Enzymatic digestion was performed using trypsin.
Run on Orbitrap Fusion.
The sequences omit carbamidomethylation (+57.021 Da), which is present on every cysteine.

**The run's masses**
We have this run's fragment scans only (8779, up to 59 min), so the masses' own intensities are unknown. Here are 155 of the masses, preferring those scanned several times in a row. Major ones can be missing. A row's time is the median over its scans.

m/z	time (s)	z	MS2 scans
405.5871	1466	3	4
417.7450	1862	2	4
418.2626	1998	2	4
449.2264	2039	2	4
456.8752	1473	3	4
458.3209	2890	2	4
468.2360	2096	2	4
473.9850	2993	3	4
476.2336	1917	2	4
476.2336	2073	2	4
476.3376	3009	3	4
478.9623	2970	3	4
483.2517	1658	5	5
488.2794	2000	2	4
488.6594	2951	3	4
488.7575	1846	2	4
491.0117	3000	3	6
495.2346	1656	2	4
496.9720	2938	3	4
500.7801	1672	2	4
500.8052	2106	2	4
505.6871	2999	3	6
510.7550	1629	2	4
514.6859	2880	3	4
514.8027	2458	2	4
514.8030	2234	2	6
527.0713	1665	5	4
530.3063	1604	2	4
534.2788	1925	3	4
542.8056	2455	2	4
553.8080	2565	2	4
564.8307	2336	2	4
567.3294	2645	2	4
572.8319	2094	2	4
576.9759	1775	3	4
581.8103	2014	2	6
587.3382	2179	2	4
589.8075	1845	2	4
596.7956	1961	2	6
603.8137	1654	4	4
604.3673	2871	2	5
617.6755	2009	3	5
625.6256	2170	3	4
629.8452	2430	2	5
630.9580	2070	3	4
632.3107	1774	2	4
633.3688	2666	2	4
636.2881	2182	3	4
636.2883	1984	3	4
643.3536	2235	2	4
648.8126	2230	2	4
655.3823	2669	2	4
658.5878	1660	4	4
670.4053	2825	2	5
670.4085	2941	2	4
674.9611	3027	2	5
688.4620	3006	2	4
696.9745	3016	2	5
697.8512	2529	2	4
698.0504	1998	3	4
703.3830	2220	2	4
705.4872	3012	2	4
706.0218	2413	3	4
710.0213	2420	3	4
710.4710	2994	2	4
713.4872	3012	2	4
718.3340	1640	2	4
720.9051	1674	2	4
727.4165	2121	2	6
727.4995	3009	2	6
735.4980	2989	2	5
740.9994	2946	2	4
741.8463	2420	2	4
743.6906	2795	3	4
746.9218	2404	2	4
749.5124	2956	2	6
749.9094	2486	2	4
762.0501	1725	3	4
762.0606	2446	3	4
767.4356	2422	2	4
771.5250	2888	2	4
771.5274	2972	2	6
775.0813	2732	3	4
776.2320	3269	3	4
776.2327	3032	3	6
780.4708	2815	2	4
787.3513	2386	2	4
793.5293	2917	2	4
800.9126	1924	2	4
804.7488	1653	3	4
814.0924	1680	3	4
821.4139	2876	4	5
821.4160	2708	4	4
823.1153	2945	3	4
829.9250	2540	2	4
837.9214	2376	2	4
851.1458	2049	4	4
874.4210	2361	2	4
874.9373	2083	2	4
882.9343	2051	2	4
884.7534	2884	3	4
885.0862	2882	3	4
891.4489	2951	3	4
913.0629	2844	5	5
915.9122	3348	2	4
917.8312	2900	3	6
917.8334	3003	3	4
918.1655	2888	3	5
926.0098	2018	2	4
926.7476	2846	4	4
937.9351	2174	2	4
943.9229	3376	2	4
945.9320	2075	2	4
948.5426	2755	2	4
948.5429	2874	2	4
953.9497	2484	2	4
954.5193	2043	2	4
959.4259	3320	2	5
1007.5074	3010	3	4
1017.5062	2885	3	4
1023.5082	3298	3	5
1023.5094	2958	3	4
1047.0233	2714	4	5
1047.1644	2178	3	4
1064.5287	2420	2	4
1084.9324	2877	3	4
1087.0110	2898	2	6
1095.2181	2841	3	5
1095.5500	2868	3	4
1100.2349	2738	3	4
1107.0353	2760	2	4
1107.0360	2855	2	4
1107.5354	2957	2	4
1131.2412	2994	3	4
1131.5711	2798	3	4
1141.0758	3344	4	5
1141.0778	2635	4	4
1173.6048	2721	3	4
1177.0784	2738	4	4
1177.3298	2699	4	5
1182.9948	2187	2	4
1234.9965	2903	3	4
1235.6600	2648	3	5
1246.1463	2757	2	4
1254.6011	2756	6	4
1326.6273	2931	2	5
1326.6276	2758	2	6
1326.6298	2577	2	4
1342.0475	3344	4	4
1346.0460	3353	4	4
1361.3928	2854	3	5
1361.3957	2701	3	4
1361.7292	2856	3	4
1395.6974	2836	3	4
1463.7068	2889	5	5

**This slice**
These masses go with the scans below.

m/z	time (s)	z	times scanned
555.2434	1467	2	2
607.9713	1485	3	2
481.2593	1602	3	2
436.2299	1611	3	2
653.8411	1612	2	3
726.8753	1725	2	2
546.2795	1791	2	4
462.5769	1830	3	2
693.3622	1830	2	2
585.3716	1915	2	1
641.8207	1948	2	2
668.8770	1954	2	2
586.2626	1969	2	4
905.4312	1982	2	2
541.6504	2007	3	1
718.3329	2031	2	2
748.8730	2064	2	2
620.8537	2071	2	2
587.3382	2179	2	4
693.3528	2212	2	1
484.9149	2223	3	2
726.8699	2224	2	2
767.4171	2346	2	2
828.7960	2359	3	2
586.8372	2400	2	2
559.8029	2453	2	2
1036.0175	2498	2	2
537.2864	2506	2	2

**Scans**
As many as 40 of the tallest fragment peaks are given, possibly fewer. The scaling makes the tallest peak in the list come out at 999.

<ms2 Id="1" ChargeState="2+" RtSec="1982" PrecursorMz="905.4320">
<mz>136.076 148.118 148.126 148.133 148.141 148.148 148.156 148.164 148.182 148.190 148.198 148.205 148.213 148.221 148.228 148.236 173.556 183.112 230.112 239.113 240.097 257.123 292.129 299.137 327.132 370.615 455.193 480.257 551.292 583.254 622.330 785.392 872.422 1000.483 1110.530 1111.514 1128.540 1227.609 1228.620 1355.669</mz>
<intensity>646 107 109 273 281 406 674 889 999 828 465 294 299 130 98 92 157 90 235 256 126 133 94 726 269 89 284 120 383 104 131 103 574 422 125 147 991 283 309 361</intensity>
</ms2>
Candidates, best first:
  YYQQVQQSYAAGTFR (prob. 99%)
Assignments: 480.257 -> y4 | 551.292 -> y5 | 622.330 -> y6 | 785.392 -> y7 | 872.422 -> y8 | 1000.483 -> y9 | 1128.540 -> y10 | 1227.609 -> y11 | 1355.669 -> y12 | 327.132 -> b2 | 455.193 -> b3 | 583.254 -> b4 | 1110.530 -> y10-H2O | 1111.514 -> y10-NH3 | 299.137 -> a2 | 230.112 -> internal AGT | 257.123 -> internal QQ | 292.129 -> internal YQ | 136.076 -> imm. Y | 1228.620 -> y11 isotope

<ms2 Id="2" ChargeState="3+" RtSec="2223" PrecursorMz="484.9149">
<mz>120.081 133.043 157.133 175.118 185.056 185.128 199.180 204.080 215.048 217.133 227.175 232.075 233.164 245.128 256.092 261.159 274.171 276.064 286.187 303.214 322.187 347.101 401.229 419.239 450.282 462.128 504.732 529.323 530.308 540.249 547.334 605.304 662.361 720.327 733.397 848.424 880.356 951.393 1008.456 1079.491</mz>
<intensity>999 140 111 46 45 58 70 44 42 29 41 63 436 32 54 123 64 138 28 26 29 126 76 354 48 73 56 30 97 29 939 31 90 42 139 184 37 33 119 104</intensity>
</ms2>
Candidates, best first:
  FLLACDADPFRK (prob. 99%)
Assignments: 303.214 -> y2 | 450.282 -> y3 | 547.334 -> y4 | 274.171 -> y4²⁺ | 662.361 -> y5 | 733.397 -> y6 | 848.424 -> y7 | 1008.456 -> y8 | 504.732 -> y8²⁺ | 1079.491 -> y9 | 540.249 -> y9²⁺ | 261.159 -> b2 | 605.304 -> b5 | 286.187 -> y2-NH3 | 217.133 -> y3-NH3²⁺ | 529.323 -> y4-H2O | 530.308 -> y4-NH3 | 233.164 -> a2 | 157.133 -> internal LA-CO | 185.128 -> internal LA | 199.180 -> internal LL-CO | 204.080 -> internal AC-CO | 227.175 -> internal LL | 232.075 -> internal AC | 245.128 -> internal PF | 276.064 -> internal CD | 347.101 -> internal ACD | 401.229 -> internal PFR | 462.128 -> internal CDAD | 120.081 -> imm. F | 133.043 -> imm. C(cam)

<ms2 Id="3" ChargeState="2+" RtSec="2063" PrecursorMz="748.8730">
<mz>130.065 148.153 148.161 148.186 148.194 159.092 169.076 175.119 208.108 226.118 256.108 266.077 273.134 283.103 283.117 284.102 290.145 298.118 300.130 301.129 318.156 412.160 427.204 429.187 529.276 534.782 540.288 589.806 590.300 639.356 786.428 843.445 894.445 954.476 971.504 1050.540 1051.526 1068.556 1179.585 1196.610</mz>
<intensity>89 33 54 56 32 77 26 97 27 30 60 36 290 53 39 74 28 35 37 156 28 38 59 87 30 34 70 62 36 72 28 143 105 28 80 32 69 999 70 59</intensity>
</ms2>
Candidates, best first:
  NWQPQGFVLHDR (prob. 99%)
Assignments: 175.119 -> y1 | 290.145 -> y2 | 427.204 -> y3 | 540.288 -> y4 | 639.356 -> y5 | 786.428 -> y6 | 843.445 -> y7 | 971.504 -> y8 | 1068.556 -> y9 | 534.782 -> y9²⁺ | 1196.610 -> y10 | 301.129 -> b2 | 429.187 -> b3 | 954.476 -> y8-NH3 | 1050.540 -> y9-H2O | 1051.526 -> y9-NH3 | 1179.585 -> y10-NH3 | 589.806 -> y10-H2O²⁺ | 590.300 -> y10-NH3²⁺ | 283.117 -> b2-H2O | 284.102 -> b2-NH3 | 412.160 -> b3-NH3 | 273.134 -> a2 | 226.118 -> internal QP | 529.276 -> internal PQGFV | 159.092 -> imm. W

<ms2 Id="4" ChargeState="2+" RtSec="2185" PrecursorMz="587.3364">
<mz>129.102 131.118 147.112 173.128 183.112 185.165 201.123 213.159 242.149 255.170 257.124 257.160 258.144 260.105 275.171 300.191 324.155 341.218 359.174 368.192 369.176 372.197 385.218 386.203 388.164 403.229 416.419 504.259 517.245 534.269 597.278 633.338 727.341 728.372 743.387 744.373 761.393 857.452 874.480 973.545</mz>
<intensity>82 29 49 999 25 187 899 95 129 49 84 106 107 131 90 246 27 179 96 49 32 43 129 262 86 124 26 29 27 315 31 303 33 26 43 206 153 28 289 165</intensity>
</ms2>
Candidates, best first:
  SLVLQVMQQK (prob. 99%)
Assignments: 147.112 -> y1 | 275.171 -> y2 | 403.229 -> y3 | 534.269 -> y4 | 633.338 -> y5 | 761.393 -> y6 | 874.480 -> y7 | 973.545 -> y8 | 201.123 -> b2 | 300.191 -> b3 | 129.102 -> y1-H2O | 257.160 -> y2-H2O | 258.144 -> y2-NH3 | 385.218 -> y3-H2O | 386.203 -> y3-NH3 | 517.245 -> y4-NH3 | 744.373 -> y6-NH3 | 857.452 -> y7-NH3 | 183.112 -> b2-H2O | 173.128 -> a2 | 185.165 -> internal LV-CO | 213.159 -> internal LV | 242.149 -> internal LQ | 257.124 -> internal QQ | 260.105 -> internal MQ | 341.218 -> internal VLQ | 359.174 -> internal QVM | 388.164 -> internal MQQ

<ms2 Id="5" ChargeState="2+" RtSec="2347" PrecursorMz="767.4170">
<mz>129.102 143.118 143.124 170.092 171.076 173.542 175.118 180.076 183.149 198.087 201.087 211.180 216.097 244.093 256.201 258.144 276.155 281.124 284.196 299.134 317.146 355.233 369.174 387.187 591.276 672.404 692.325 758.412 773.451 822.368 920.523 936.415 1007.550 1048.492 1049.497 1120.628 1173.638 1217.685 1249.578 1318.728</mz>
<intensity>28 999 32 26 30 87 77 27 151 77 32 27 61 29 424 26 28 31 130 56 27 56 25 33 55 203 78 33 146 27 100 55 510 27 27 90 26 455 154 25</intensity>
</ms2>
Candidates, best first:
  QSTPISFTPTSVLR (prob. 99%)
Assignments: 175.118 -> y1 | 672.404 -> y6 | 773.451 -> y7 | 920.523 -> y8 | 1007.550 -> y9 | 1120.628 -> y10 | 1217.685 -> y11 | 1318.728 -> y12 | 216.097 -> b2 | 317.146 -> b3 | 198.087 -> b2-H2O | 299.134 -> b3-H2O | 758.412 -> precursor-H2O²⁺ | 387.187 -> internal TPTS

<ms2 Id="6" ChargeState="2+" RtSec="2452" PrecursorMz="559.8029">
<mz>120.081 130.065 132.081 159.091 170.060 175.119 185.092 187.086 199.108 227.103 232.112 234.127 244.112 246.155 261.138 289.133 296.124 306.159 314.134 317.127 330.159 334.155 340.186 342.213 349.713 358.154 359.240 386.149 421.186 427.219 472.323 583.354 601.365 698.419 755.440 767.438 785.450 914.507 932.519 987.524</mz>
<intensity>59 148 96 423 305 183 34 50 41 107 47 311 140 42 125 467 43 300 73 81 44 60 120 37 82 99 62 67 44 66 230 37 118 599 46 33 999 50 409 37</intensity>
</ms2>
Candidates, best first:
  WFSPELLAR (prob. 99%)
Assignments: 175.119 -> y1 | 246.155 -> y2 | 359.240 -> y3 | 472.323 -> y4 | 601.365 -> y5 | 698.419 -> y6 | 349.713 -> y6²⁺ | 785.450 -> y7 | 932.519 -> y8 | 334.155 -> b2 | 421.186 -> b3 | 342.213 -> y3-NH3 | 583.354 -> y5-H2O | 767.438 -> y7-H2O | 914.507 -> y8-H2O | 306.159 -> a2 | 185.092 -> internal SP | 199.108 -> internal PE-CO | 227.103 -> internal PE | 296.124 -> internal SPE-H2O | 314.134 -> internal SPE | 340.186 -> internal PEL | 427.219 -> internal SPEL | 120.081 -> imm. F | 159.091 -> imm. W

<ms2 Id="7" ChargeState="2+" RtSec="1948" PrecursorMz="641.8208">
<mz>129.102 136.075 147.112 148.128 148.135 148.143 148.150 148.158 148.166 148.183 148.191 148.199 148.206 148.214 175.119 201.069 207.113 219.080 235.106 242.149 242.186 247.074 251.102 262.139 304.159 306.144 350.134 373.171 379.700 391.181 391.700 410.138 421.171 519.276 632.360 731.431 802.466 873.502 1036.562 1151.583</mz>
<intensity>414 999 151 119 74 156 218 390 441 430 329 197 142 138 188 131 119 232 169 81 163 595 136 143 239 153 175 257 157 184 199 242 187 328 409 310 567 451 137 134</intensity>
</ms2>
Candidates, best first:
  MDYAAVLKEDK (prob. 99%)
Assignments: 147.112 -> y1 | 262.139 -> y2 | 391.181 -> y3 | 519.276 -> y4 | 632.360 -> y5 | 731.431 -> y6 | 802.466 -> y7 | 873.502 -> y8 | 1036.562 -> y9 | 1151.583 -> y10 | 247.074 -> b2 | 410.138 -> b3 | 129.102 -> y1-H2O | 373.171 -> y3-H2O | 219.080 -> a2 | 207.113 -> internal YA-CO | 235.106 -> internal YA | 242.149 -> internal AAV | 242.186 -> internal LK | 306.144 -> internal YAA | 350.134 -> internal DYA | 421.171 -> internal DYAA | 136.075 -> imm. Y

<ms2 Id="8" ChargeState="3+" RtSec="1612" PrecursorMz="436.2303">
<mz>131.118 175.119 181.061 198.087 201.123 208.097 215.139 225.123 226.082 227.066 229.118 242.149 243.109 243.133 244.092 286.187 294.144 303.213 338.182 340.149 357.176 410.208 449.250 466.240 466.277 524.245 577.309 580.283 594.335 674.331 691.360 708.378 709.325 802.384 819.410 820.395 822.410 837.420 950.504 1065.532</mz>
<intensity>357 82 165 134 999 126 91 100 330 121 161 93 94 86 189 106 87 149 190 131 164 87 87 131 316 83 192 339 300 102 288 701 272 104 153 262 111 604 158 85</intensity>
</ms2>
Candidates, best first:
  LQDLENQYRK (prob. 99%)
Assignments: 303.213 -> y2 | 466.277 -> y3 | 594.335 -> y4 | 708.378 -> y5 | 837.420 -> y6 | 950.504 -> y7 | 1065.532 -> y8 | 242.149 -> b2 | 357.176 -> b3 | 286.187 -> y2-NH3 | 449.250 -> y3-NH3 | 577.309 -> y4-NH3 | 819.410 -> y6-H2O | 820.395 -> y6-NH3 | 410.208 -> y6-H2O²⁺ | 225.123 -> b2-NH3 | 340.149 -> b3-NH3 | 201.123 -> internal DL-CO | 215.139 -> internal LE-CO | 229.118 -> internal DL | 243.109 -> internal NQ | 243.133 -> internal LE | 244.092 -> internal QD

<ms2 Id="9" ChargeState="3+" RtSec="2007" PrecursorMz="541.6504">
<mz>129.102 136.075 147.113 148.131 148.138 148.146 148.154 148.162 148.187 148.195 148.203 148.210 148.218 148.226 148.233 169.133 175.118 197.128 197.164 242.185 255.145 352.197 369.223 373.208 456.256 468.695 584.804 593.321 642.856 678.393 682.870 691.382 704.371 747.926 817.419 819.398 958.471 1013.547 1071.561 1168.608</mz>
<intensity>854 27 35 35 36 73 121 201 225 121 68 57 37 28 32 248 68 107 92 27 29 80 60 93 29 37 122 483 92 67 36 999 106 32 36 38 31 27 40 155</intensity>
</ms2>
Candidates, best first:
  KIPVPLRDFTSPPR (prob. 99%)
Assignments: 175.118 -> y1 | 369.223 -> y3 | 456.256 -> y4 | 704.371 -> y6 | 819.398 -> y7 | 593.321 -> y10²⁺ | 642.856 -> y11²⁺ | 691.382 -> y12²⁺ | 747.926 -> y13²⁺ | 242.185 -> b2 | 255.145 -> y2-NH3 | 352.197 -> y3-NH3 | 958.471 -> y8-NH3 | 1071.561 -> y9-NH3 | 1168.608 -> y10-NH3 | 584.804 -> y10-NH3²⁺ | 682.870 -> y12-NH3²⁺ | 169.133 -> internal PV-CO | 197.128 -> internal PV | 678.393 -> internal PVPLRD

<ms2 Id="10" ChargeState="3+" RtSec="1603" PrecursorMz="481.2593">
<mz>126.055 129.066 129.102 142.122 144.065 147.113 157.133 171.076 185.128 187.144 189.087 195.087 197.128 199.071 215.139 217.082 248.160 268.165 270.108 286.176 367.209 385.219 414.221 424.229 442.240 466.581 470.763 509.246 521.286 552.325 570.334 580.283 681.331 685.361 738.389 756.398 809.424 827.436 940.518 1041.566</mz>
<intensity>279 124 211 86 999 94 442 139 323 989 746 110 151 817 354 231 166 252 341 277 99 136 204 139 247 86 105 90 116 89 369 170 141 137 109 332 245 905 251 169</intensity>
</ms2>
Candidates, best first:
  DTALTIAADKGHTK (prob. 99%)
Assignments: 147.113 -> y1 | 248.160 -> y2 | 385.219 -> y3 | 442.240 -> y4 | 570.334 -> y5 | 685.361 -> y6 | 756.398 -> y7 | 827.436 -> y8 | 414.221 -> y8²⁺ | 940.518 -> y9 | 470.763 -> y9²⁺ | 1041.566 -> y10 | 521.286 -> y10²⁺ | 217.082 -> b2 | 129.102 -> y1-H2O | 367.209 -> y3-H2O | 424.229 -> y4-H2O | 552.325 -> y5-H2O | 738.389 -> y7-H2O | 809.424 -> y8-H2O | 199.071 -> b2-H2O | 270.108 -> b3-H2O | 189.087 -> a2 | 157.133 -> internal AL-CO | 185.128 -> internal AL | 187.144 -> internal LT-CO | 195.087 -> internal GH | 197.128 -> internal LT-H2O | 215.139 -> internal LT | 268.165 -> internal TAL-H2O | 286.176 -> internal TAL

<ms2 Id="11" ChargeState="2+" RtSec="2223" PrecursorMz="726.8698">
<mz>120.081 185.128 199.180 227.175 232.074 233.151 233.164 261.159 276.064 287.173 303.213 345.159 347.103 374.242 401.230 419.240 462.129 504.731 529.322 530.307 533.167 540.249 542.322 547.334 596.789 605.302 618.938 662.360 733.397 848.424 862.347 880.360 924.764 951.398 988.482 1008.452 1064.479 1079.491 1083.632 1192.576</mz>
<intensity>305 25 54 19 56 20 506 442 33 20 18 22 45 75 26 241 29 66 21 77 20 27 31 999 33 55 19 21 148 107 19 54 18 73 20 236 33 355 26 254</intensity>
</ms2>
Same neutral mass as scan 2, in a different charge state and at about the same time. Shared peaks include that scan's y4, y5, y6, y7, y8, y8²⁺, y9 and y9²⁺.
Candidates, best first:
  FLLACDADPFRK (prob. 99%)
Assignments: 303.213 -> y2 | 547.334 -> y4 | 662.360 -> y5 | 733.397 -> y6 | 848.424 -> y7 | 1008.452 -> y8 | 504.731 -> y8²⁺ | 1079.491 -> y9 | 540.249 -> y9²⁺ | 1192.576 -> y10 | 596.789 -> y10²⁺ | 261.159 -> b2 | 374.242 -> b3 | 529.322 -> y4-H2O | 530.307 -> y4-NH3 | 233.164 -> a2 | 185.128 -> internal LA | 199.180 -> internal LL-CO | 227.175 -> internal LL | 232.074 -> internal AC | 276.064 -> internal CD | 345.159 -> internal LAC | 347.103 -> internal ACD | 401.230 -> internal PFR | 462.129 -> internal CDAD | 120.081 -> imm. F

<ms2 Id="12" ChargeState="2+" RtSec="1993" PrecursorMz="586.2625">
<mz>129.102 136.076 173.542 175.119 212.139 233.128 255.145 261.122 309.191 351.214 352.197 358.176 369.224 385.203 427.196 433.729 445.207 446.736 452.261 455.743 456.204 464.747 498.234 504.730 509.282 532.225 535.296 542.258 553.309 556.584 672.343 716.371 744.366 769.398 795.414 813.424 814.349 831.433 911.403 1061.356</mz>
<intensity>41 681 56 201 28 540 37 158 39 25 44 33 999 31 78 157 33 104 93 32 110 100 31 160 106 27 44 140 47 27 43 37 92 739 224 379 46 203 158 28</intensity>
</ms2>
Candidates, best first:
  YPPYTT(ph)PPR (prob. 98%)
Assignments: 175.119 -> y1 | 369.224 -> y3 | 814.349 -> y6 | 911.403 -> y7 | 456.204 -> y7²⁺ | 504.730 -> y8²⁺ | 261.122 -> b2 | 358.176 -> b3 | 255.145 -> y2-NH3 | 351.214 -> y3-H2O | 352.197 -> y3-NH3 | 452.261 -> y4-H3PO4 | 532.225 -> y4-H2O | 553.309 -> y5-H3PO4 | 716.371 -> y6-H3PO4 | 813.424 -> y7-H3PO4 | 455.743 -> y8-H3PO4²⁺ | 233.128 -> a2 | 136.076 -> imm. Y

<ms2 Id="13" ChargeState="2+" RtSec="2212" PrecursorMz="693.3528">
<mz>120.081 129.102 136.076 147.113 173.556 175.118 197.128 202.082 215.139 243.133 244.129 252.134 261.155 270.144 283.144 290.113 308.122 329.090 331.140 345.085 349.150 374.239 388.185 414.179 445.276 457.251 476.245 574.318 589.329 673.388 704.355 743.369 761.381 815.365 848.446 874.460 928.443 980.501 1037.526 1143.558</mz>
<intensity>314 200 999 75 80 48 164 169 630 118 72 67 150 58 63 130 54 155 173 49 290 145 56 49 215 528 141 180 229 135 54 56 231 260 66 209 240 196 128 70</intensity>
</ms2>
Candidates, best first:
  ELYGSYVEALNK (prob. 99%)
Assignments: 147.113 -> y1 | 261.155 -> y2 | 374.239 -> y3 | 445.276 -> y4 | 574.318 -> y5 | 673.388 -> y6 | 980.501 -> y9 | 1143.558 -> y10 | 243.133 -> b2 | 129.102 -> y1-H2O | 244.129 -> y2-NH3 | 388.185 -> b3-H2O | 215.139 -> a2 | 290.113 -> internal YGS-H2O | 308.122 -> internal YGS | 136.076 -> imm. Y

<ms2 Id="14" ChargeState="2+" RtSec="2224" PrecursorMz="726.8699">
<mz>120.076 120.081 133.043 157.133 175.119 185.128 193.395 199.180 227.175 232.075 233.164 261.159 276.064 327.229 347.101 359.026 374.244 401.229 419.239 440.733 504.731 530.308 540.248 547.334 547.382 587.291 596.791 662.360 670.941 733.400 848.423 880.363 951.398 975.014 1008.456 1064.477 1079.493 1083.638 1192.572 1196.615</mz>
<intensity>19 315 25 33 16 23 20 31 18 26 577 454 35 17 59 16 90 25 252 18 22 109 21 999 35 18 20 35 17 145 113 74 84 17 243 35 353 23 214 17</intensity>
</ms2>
The same precursor as scan 11 and at about the same time. The peaks in common include scan 11's y6, y7, y8, y8²⁺, y9, y9²⁺, y10 and y10²⁺.
Candidates, best first:
  FLLACDADPFRK (prob. 99%)
Assignments: 547.334 -> y4 | 662.360 -> y5 | 733.400 -> y6 | 848.423 -> y7 | 1008.456 -> y8 | 504.731 -> y8²⁺ | 1079.493 -> y9 | 540.248 -> y9²⁺ | 1192.572 -> y10 | 596.791 -> y10²⁺ | 261.159 -> b2 | 374.244 -> b3 | 530.308 -> y4-NH3 | 233.164 -> a2 | 157.133 -> internal LA-CO | 185.128 -> internal LA | 199.180 -> internal LL-CO | 227.175 -> internal LL | 232.075 -> internal AC | 276.064 -> internal CD | 347.101 -> internal ACD | 401.229 -> internal PFR | 120.081 -> imm. F | 133.043 -> imm. C(cam)

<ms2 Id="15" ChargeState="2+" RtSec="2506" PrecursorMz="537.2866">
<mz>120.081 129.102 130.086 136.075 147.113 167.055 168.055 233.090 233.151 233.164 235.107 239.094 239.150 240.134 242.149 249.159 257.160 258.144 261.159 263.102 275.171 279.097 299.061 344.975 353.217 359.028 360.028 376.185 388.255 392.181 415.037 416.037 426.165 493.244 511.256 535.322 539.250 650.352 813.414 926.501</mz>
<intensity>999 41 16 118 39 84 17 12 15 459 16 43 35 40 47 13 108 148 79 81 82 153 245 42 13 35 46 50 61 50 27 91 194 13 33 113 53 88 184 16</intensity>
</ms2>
Candidates, best first:
  FLYDFLQK (prob. 99%)
Assignments: 147.113 -> y1 | 275.171 -> y2 | 388.255 -> y3 | 535.322 -> y4 | 650.352 -> y5 | 813.414 -> y6 | 926.501 -> y7 | 261.159 -> b2 | 539.250 -> b4 | 129.102 -> y1-H2O | 130.086 -> y1-NH3 | 257.160 -> y2-H2O | 258.144 -> y2-NH3 | 233.164 -> a2 | 511.256 -> a4 | 235.107 -> internal DF-CO | 242.149 -> internal LQ | 263.102 -> internal DF | 279.097 -> internal YD | 376.185 -> internal DFL | 392.181 -> internal LYD | 426.165 -> internal YDF | 120.081 -> imm. F | 136.075 -> imm. Y

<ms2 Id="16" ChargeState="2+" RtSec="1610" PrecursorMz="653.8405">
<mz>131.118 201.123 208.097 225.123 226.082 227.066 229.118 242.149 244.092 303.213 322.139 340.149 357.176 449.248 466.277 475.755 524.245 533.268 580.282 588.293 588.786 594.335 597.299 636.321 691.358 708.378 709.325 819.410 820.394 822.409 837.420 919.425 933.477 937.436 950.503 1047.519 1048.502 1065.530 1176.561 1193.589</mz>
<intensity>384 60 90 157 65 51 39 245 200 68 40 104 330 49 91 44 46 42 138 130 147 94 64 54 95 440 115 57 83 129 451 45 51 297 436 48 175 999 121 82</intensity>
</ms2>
Same neutral mass as scan 8, in a different charge state and at about the same time. The peaks in common include that scan's b3, y2, y3, y4, y5, y6, y7 and y8.
Candidates, best first:
  LQDLENQYRK (prob. 99%)
Assignments: 303.213 -> y2 | 466.277 -> y3 | 594.335 -> y4 | 708.378 -> y5 | 837.420 -> y6 | 950.503 -> y7 | 475.755 -> y7²⁺ | 1065.530 -> y8 | 533.268 -> y8²⁺ | 1193.589 -> y9 | 597.299 -> y9²⁺ | 242.149 -> b2 | 357.176 -> b3 | 449.248 -> y3-NH3 | 819.410 -> y6-H2O | 820.394 -> y6-NH3 | 933.477 -> y7-NH3 | 1047.519 -> y8-H2O | 1048.502 -> y8-NH3 | 1176.561 -> y9-NH3 | 588.293 -> y9-H2O²⁺ | 588.786 -> y9-NH3²⁺ | 225.123 -> b2-NH3 | 340.149 -> b3-NH3 | 201.123 -> internal DL-CO | 229.118 -> internal DL | 244.092 -> internal QD

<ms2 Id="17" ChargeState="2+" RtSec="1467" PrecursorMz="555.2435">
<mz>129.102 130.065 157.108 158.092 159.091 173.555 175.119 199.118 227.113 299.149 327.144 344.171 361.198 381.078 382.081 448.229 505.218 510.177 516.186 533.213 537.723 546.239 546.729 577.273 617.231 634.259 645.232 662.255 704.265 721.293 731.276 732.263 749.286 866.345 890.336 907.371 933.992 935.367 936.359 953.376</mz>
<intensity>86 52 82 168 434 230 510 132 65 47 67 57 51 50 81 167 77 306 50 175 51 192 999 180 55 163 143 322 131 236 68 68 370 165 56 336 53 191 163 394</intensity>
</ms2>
Candidates, best first:
  RSCEESWR (prob. 99%)
Assignments: 175.119 -> y1 | 361.198 -> y2 | 448.229 -> y3 | 577.273 -> y4 | 866.345 -> y6 | 953.376 -> y7 | 533.213 -> b4 | 662.255 -> b5 | 749.286 -> b6 | 935.367 -> b7 | 157.108 -> y1-H2O | 158.092 -> y1-NH3 | 344.171 -> y2-NH3 | 936.359 -> y7-NH3 | 227.113 -> b2-NH3 | 516.186 -> b4-NH3 | 645.232 -> b5-NH3 | 731.276 -> b6-H2O | 732.263 -> b6-NH3 | 505.218 -> a4 | 634.259 -> a5 | 721.293 -> a6 | 907.371 -> a7 | 546.239 -> precursor-H2O²⁺ | 546.729 -> precursor-NH3²⁺ | 159.091 -> imm. W

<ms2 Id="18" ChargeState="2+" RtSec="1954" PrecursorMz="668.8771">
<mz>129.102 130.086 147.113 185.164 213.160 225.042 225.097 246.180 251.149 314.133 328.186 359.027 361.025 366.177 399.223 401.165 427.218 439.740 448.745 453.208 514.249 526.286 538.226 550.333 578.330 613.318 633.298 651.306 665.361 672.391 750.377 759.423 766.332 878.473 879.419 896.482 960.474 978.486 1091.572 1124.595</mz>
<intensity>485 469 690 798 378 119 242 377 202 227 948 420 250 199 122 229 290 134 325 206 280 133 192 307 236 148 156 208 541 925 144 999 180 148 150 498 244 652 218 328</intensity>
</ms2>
Candidates, best first:
  VIDLHSPSEIVK (prob. 99%)
Assignments: 147.113 -> y1 | 246.180 -> y2 | 672.391 -> y6 | 759.423 -> y7 | 896.482 -> y8 | 448.745 -> y8²⁺ | 1124.595 -> y10 | 213.160 -> b2 | 328.186 -> b3 | 578.330 -> b5 | 665.361 -> b6 | 978.486 -> b9 | 1091.572 -> b10 | 129.102 -> y1-H2O | 130.086 -> y1-NH3 | 878.473 -> y8-H2O | 439.740 -> y8-H2O²⁺ | 960.474 -> b9-H2O | 185.164 -> a2 | 550.333 -> a5 | 225.097 -> internal HS | 251.149 -> internal LH | 314.133 -> internal PSE | 366.177 -> internal DLH | 401.165 -> internal SPSE | 427.218 -> internal PSEI | 453.208 -> internal DLHS | 526.286 -> internal PSEIV

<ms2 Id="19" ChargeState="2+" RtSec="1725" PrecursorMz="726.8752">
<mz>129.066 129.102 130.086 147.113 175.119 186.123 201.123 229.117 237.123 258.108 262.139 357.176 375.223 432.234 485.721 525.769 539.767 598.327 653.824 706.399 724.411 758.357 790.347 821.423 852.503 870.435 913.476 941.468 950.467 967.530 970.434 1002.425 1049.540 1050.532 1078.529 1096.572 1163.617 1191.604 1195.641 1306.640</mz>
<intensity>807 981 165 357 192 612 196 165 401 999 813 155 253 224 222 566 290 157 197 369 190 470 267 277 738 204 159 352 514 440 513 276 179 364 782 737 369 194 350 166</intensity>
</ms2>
Candidates, best first:
  GAEVEDLRAHIDK (prob. 99%)
Assignments: 147.113 -> y1 | 262.139 -> y2 | 375.223 -> y3 | 852.503 -> y7 | 967.530 -> y8 | 1096.572 -> y9 | 1195.641 -> y10 | 598.327 -> y10²⁺ | 129.066 -> b2 | 258.108 -> b3 | 357.176 -> b4 | 870.435 -> b8 | 941.468 -> b9 | 1078.529 -> b10 | 539.767 -> b10²⁺ | 1191.604 -> b11 | 1306.640 -> b12 | 653.824 -> b12²⁺ | 129.102 -> y1-H2O | 130.086 -> y1-NH3 | 913.476 -> a9 | 1050.532 -> a10 | 1163.617 -> a11 | 201.123 -> internal EV-CO | 229.117 -> internal EV

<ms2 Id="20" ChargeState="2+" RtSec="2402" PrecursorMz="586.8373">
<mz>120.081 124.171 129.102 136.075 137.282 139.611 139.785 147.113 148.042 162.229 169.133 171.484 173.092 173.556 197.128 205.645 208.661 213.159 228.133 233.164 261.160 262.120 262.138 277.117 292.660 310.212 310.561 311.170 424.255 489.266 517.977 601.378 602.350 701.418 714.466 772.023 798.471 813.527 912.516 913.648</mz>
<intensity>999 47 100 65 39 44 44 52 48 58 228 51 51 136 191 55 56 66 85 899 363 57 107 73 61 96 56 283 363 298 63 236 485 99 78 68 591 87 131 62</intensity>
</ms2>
Candidates, best first:
  LFNPVLNLDK (prob. 99%)
Assignments: 147.113 -> y1 | 262.138 -> y2 | 489.266 -> y4 | 602.350 -> y5 | 701.418 -> y6 | 798.471 -> y7 | 912.516 -> y8 | 261.160 -> b2 | 129.102 -> y1-H2O | 233.164 -> a2 | 169.133 -> internal PV-CO | 197.128 -> internal PV | 213.159 -> internal VL | 228.133 -> internal LN | 262.120 -> internal FN | 310.212 -> internal PVL | 311.170 -> internal NPV | 424.255 -> internal NPVL | 120.081 -> imm. F

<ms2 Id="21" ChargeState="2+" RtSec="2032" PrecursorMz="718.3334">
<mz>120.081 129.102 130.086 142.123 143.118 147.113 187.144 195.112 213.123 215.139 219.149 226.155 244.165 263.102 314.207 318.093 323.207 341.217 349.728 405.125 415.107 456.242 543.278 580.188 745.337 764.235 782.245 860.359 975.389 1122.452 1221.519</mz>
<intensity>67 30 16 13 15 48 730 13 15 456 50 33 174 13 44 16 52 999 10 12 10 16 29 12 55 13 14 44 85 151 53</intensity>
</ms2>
Candidates, best first:
  TLVFDDSDSDPPK (prob. 99%)
Assignments: 147.113 -> y1 | 244.165 -> y2 | 341.217 -> y3 | 456.242 -> y4 | 543.278 -> y5 | 745.337 -> y7 | 860.359 -> y8 | 975.389 -> y9 | 1122.452 -> y10 | 1221.519 -> y11 | 215.139 -> b2 | 314.207 -> b3 | 129.102 -> y1-H2O | 130.086 -> y1-NH3 | 226.155 -> y2-H2O | 323.207 -> y3-H2O | 187.144 -> a2 | 195.112 -> internal PP | 263.102 -> internal FD | 318.093 -> internal DDS | 405.125 -> internal DSDS | 120.081 -> imm. F

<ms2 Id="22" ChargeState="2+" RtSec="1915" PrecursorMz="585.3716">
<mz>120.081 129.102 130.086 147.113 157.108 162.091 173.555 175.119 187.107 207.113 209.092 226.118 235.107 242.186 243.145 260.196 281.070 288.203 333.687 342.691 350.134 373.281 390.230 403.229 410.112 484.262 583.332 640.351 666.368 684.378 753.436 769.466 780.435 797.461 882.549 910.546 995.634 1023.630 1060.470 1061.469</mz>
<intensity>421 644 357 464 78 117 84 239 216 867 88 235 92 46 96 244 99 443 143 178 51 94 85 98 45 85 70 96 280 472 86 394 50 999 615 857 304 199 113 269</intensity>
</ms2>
Candidates, best first:
  RQQAVTLLLK (prob. 99%)
Assignments: 147.113 -> y1 | 260.196 -> y2 | 373.281 -> y3 | 484.262 -> b4 | 583.332 -> b5 | 684.378 -> b6 | 342.691 -> b6²⁺ | 797.461 -> b7 | 910.546 -> b8 | 1023.630 -> b9 | 129.102 -> y1-H2O | 130.086 -> y1-NH3 | 242.186 -> y2-H2O | 666.368 -> b6-H2O | 333.687 -> b6-H2O²⁺ | 780.435 -> b7-NH3 | 390.230 -> b7-H2O²⁺ | 769.466 -> a7 | 882.549 -> a8 | 995.634 -> a9

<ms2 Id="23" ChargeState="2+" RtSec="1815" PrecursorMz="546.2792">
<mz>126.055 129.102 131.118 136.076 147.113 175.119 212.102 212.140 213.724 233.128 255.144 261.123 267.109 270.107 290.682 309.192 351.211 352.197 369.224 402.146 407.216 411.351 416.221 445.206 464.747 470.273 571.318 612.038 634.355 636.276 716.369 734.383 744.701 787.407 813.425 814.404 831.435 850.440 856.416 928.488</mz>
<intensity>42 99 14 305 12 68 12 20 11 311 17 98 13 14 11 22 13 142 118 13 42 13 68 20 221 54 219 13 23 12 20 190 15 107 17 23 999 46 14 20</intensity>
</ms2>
Compared with scan 12, the neutral mass is about 79.97 Da lighter. Recurring here: scan 12's b2, y1 and y3. Moved by the same mass, divided by the ion's charge: that scan's y6 to 734.383, y7 to 831.435, y7²⁺ to 416.221, y8²⁺ to 464.747.
Candidates, best first:
  YPPYTTPPR (prob. 99%)
Assignments: 175.119 -> y1 | 369.224 -> y3 | 470.273 -> y4 | 571.318 -> y5 | 734.383 -> y6 | 831.435 -> y7 | 416.221 -> y7²⁺ | 928.488 -> y8 | 464.747 -> y8²⁺ | 261.123 -> b2 | 255.144 -> y2-NH3 | 351.211 -> y3-H2O | 352.197 -> y3-NH3 | 716.369 -> y6-H2O | 813.425 -> y7-H2O | 814.404 -> y7-NH3 | 407.216 -> y7-H2O²⁺ | 233.128 -> a2 | 136.076 -> imm. Y

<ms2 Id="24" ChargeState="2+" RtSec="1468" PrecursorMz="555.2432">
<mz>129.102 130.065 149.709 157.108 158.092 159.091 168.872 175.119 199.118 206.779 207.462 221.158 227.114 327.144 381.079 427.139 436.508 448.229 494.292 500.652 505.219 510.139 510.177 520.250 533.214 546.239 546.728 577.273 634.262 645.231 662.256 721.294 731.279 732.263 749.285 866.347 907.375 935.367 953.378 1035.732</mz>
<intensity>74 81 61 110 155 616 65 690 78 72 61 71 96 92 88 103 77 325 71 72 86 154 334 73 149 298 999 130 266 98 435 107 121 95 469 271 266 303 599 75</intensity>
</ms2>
Same precursor as scan 17 and at about the same time. Recurring here: that scan's b5, b6, b7, y1, y3, y4, y6 and y7.
Candidates, best first:
  RSCEESWR (prob. 99%)
Assignments: 175.119 -> y1 | 448.229 -> y3 | 577.273 -> y4 | 866.347 -> y6 | 953.378 -> y7 | 533.214 -> b4 | 662.256 -> b5 | 749.285 -> b6 | 935.367 -> b7 | 157.108 -> y1-H2O | 158.092 -> y1-NH3 | 227.114 -> b2-NH3 | 645.231 -> b5-NH3 | 731.279 -> b6-H2O | 732.263 -> b6-NH3 | 505.219 -> a4 | 634.262 -> a5 | 721.294 -> a6 | 907.375 -> a7 | 546.239 -> precursor-H2O²⁺ | 546.728 -> precursor-NH3²⁺ | 159.091 -> imm. W

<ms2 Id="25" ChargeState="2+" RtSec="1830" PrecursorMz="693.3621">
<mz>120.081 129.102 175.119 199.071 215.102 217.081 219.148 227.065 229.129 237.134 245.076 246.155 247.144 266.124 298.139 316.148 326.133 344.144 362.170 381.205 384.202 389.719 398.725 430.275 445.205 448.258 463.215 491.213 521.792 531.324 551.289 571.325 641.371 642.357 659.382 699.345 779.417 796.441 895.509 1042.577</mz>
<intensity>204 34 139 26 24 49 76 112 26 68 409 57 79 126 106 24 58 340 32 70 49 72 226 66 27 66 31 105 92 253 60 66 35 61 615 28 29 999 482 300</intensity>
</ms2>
Candidates, best first:
  EDVFVHQTAIAR (prob. 99%)
Assignments: 175.119 -> y1 | 246.155 -> y2 | 430.275 -> y4 | 531.324 -> y5 | 659.382 -> y6 | 796.441 -> y7 | 398.725 -> y7²⁺ | 895.509 -> y8 | 448.258 -> y8²⁺ | 1042.577 -> y9 | 521.792 -> y9²⁺ | 571.325 -> y10²⁺ | 245.076 -> b2 | 344.144 -> b3 | 491.213 -> b4 | 229.129 -> y2-NH3 | 641.371 -> y6-H2O | 642.357 -> y6-NH3 | 779.417 -> y7-NH3 | 389.719 -> y7-H2O²⁺ | 227.065 -> b2-H2O | 326.133 -> b3-H2O | 217.081 -> a2 | 316.148 -> a3 | 463.215 -> a4 | 215.102 -> internal DV | 219.148 -> internal VF-CO | 237.134 -> internal VH | 247.144 -> internal VF | 266.124 -> internal HQ | 362.170 -> internal DVF | 384.202 -> internal FVH | 120.081 -> imm. F

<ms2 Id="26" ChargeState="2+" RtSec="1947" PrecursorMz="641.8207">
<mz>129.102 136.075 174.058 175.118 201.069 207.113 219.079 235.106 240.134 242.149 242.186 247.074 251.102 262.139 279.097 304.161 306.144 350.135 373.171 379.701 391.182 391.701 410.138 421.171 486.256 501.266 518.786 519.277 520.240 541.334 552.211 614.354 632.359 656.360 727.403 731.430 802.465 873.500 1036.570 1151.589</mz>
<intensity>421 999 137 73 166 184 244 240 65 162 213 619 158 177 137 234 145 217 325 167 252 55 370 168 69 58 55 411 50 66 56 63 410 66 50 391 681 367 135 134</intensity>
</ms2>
The same precursor as scan 7 and at about the same time. Shared peaks include scan 7's y3, y4, y5, y6, y7, y8, y9 and y10.
Candidates, best first:
  MDYAAVLKEDK (prob. 99%)
Assignments: 262.139 -> y2 | 391.182 -> y3 | 519.277 -> y4 | 632.359 -> y5 | 731.430 -> y6 | 802.465 -> y7 | 873.500 -> y8 | 1036.570 -> y9 | 518.786 -> y9²⁺ | 1151.589 -> y10 | 247.074 -> b2 | 410.138 -> b3 | 552.211 -> b5 | 129.102 -> y1-H2O | 373.171 -> y3-H2O | 501.266 -> y4-H2O | 614.354 -> y5-H2O | 219.079 -> a2 | 207.113 -> internal YA-CO | 235.106 -> internal YA | 242.149 -> internal AAV | 242.186 -> internal LK | 251.102 -> internal DY-CO | 279.097 -> internal DY | 306.144 -> internal YAA | 350.135 -> internal DYA | 421.171 -> internal DYAA | 486.256 -> internal LKED | 136.075 -> imm. Y

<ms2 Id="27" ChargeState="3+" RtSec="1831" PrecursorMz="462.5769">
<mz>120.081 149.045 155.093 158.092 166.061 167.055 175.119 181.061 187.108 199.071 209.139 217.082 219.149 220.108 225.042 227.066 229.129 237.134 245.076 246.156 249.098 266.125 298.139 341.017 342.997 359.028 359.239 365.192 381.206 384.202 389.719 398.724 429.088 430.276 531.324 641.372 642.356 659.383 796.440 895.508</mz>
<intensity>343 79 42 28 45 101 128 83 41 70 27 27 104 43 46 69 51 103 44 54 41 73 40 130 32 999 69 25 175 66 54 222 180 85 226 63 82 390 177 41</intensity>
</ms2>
The same neutral mass as scan 25, in a different charge state and at about the same time. Shared peaks include scan 25's y1, y2, y4, y5, y6, y7, y7²⁺ and y8.
Candidates, best first:
  EDVFVHQTAIAR (prob. 99%)
Assignments: 175.119 -> y1 | 246.156 -> y2 | 359.239 -> y3 | 430.276 -> y4 | 531.324 -> y5 | 659.383 -> y6 | 796.440 -> y7 | 398.724 -> y7²⁺ | 895.508 -> y8 | 245.076 -> b2 | 158.092 -> y1-NH3 | 229.129 -> y2-NH3 | 641.372 -> y6-H2O | 642.356 -> y6-NH3 | 389.719 -> y7-H2O²⁺ | 227.066 -> b2-H2O | 217.082 -> a2 | 209.139 -> internal VH-CO | 237.134 -> internal VH | 266.125 -> internal HQ | 365.192 -> internal VHQ | 384.202 -> internal FVH | 120.081 -> imm. F

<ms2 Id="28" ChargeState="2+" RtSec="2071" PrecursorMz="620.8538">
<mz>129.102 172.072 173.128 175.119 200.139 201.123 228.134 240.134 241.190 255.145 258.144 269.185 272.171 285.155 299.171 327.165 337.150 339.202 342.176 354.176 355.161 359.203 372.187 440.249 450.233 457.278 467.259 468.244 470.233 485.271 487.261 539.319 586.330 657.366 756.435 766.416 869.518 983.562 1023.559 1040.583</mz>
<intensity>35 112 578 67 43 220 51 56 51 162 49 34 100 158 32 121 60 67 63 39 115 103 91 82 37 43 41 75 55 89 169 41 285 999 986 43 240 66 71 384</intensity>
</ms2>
Candidates, best first:
  SLGNLVAVQSPR (prob. 99%)
Assignments: 175.119 -> y1 | 272.171 -> y2 | 359.203 -> y3 | 487.261 -> y4 | 586.330 -> y5 | 657.366 -> y6 | 756.435 -> y7 | 869.518 -> y8 | 983.562 -> y9 | 1040.583 -> y10 | 201.123 -> b2 | 258.144 -> b3 | 372.187 -> b4 | 485.271 -> b5 | 255.145 -> y2-NH3 | 342.176 -> y3-NH3 | 470.233 -> y4-NH3 | 1023.559 -> y10-NH3 | 240.134 -> b3-H2O | 354.176 -> b4-H2O | 355.161 -> b4-NH3 | 467.259 -> b5-H2O | 468.244 -> b5-NH3 | 173.128 -> a2 | 457.278 -> a5 | 172.072 -> internal GN | 200.139 -> internal NL-CO | 228.134 -> internal NL | 285.155 -> internal LGN | 299.171 -> internal AVQ

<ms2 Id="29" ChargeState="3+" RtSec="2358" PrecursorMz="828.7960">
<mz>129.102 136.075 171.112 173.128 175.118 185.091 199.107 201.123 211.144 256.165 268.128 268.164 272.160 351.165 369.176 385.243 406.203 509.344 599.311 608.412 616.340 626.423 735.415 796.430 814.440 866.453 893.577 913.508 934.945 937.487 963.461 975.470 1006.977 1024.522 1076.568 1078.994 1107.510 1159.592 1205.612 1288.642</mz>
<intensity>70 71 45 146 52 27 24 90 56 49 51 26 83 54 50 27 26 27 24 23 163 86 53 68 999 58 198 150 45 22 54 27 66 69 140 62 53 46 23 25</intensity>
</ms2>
Candidates, best first:
  TVALKLPVAPSTTEYVPTPISGSR (prob. 99%)
Assignments: 175.118 -> y1 | 406.203 -> y4 | 616.340 -> y6 | 814.440 -> y8 | 913.508 -> y9 | 1076.568 -> y10 | 1205.612 -> y11 | 201.123 -> b2 | 272.160 -> b3 | 385.243 -> b4 | 626.423 -> b6 | 893.577 -> b9 | 599.311 -> y6-NH3 | 796.430 -> y8-H2O | 1288.642 -> y12-H2O | 608.412 -> b6-H2O | 173.128 -> a2 | 171.112 -> internal VA | 185.091 -> internal PS | 199.107 -> internal PT | 211.144 -> internal LP | 268.164 -> internal PVA | 136.075 -> imm. Y

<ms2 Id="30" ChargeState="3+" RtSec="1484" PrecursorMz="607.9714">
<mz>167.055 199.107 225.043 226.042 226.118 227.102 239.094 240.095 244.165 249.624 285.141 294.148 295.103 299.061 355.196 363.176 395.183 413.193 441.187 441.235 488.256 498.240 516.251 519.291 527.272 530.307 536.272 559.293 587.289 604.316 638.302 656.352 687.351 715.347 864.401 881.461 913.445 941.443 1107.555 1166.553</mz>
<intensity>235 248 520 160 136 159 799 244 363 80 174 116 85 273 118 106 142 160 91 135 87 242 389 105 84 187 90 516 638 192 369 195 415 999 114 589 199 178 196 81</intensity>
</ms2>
Candidates, best first:
  SRGAGSAQPEPQHFQPK (prob. 90%)
Assignments: 244.165 -> y2 | 519.291 -> y4 | 656.352 -> y5 | 881.461 -> y7 | 441.235 -> y7²⁺ | 1107.555 -> y9 | 516.251 -> b6 | 587.289 -> b7 | 294.148 -> b7²⁺ | 715.347 -> b8 | 941.443 -> b10 | 1166.553 -> b12 | 355.196 -> y3-NH3 | 498.240 -> b6-H2O | 249.624 -> b6-H2O²⁺ | 285.141 -> b7-H2O²⁺ | 488.256 -> a6 | 559.293 -> a7 | 687.351 -> a8 | 913.445 -> a10 | 199.107 -> internal PE-CO | 226.118 -> internal QP | 227.102 -> internal PE | 363.176 -> internal PQH | 413.193 -> internal QHF | 638.302 -> internal PQHFQ

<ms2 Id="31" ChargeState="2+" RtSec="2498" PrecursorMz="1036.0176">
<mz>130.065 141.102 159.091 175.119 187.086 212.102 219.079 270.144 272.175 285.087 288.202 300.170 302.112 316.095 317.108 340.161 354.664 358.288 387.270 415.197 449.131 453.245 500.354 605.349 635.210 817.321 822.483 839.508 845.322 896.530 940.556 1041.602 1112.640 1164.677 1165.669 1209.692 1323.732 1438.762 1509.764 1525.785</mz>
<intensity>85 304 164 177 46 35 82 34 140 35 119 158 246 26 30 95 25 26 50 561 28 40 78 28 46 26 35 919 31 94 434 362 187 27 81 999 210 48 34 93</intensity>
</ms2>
Candidates, best first:
  IWDMSDNPATTPNQLVLR (prob. 99%)
Assignments: 175.119 -> y1 | 288.202 -> y2 | 387.270 -> y3 | 500.354 -> y4 | 839.508 -> y7 | 940.556 -> y8 | 1041.602 -> y9 | 1112.640 -> y10 | 1209.692 -> y11 | 605.349 -> y11²⁺ | 1323.732 -> y12 | 1438.762 -> y13 | 1525.785 -> y14 | 300.170 -> b2 | 415.197 -> b3 | 822.483 -> y7-NH3 | 272.175 -> a2 | 212.102 -> internal NP | 219.079 -> internal MS | 270.144 -> internal PAT | 302.112 -> internal WD | 317.108 -> internal SDN | 340.161 -> internal PNQ | 449.131 -> internal DMSD | 453.245 -> internal PNQL | 159.091 -> imm. W

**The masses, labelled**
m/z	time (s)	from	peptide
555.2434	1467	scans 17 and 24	RSCEESWR
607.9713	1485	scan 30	SRGAGSAQPEPQHFQPK
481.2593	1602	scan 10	DTALTIAADKGHTK
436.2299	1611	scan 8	LQDLENQYRK
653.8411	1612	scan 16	LQDLENQYRK
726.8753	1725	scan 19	GAEVEDLRAHIDK
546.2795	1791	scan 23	YPPYTTPPR
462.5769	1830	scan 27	EDVFVHQTAIAR
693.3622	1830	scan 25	EDVFVHQTAIAR
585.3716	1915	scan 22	RQQAVTLLLK
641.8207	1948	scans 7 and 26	MDYAAVLKEDK
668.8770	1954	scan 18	VIDLHSPSEIVK
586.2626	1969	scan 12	YPPYTT(ph)PPR
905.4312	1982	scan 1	YYQQVQQSYAAGTFR
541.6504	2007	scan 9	KIPVPLRDFTSPPR
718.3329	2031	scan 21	TLVFDDSDSDPPK
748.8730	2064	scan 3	NWQPQGFVLHDR
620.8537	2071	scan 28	SLGNLVAVQSPR
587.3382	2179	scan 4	SLVLQVMQQK
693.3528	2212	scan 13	ELYGSYVEALNK
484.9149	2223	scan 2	FLLACDADPFRK
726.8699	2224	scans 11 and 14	FLLACDADPFRK
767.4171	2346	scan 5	QSTPISFTPTSVLR
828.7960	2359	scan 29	TVALKLPVAPSTTEYVPTPISGSR
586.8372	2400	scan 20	LFNPVLNLDK
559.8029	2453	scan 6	WFSPELLAR
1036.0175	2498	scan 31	IWDMSDNPATTPNQLVLR
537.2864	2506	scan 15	FLYDFLQK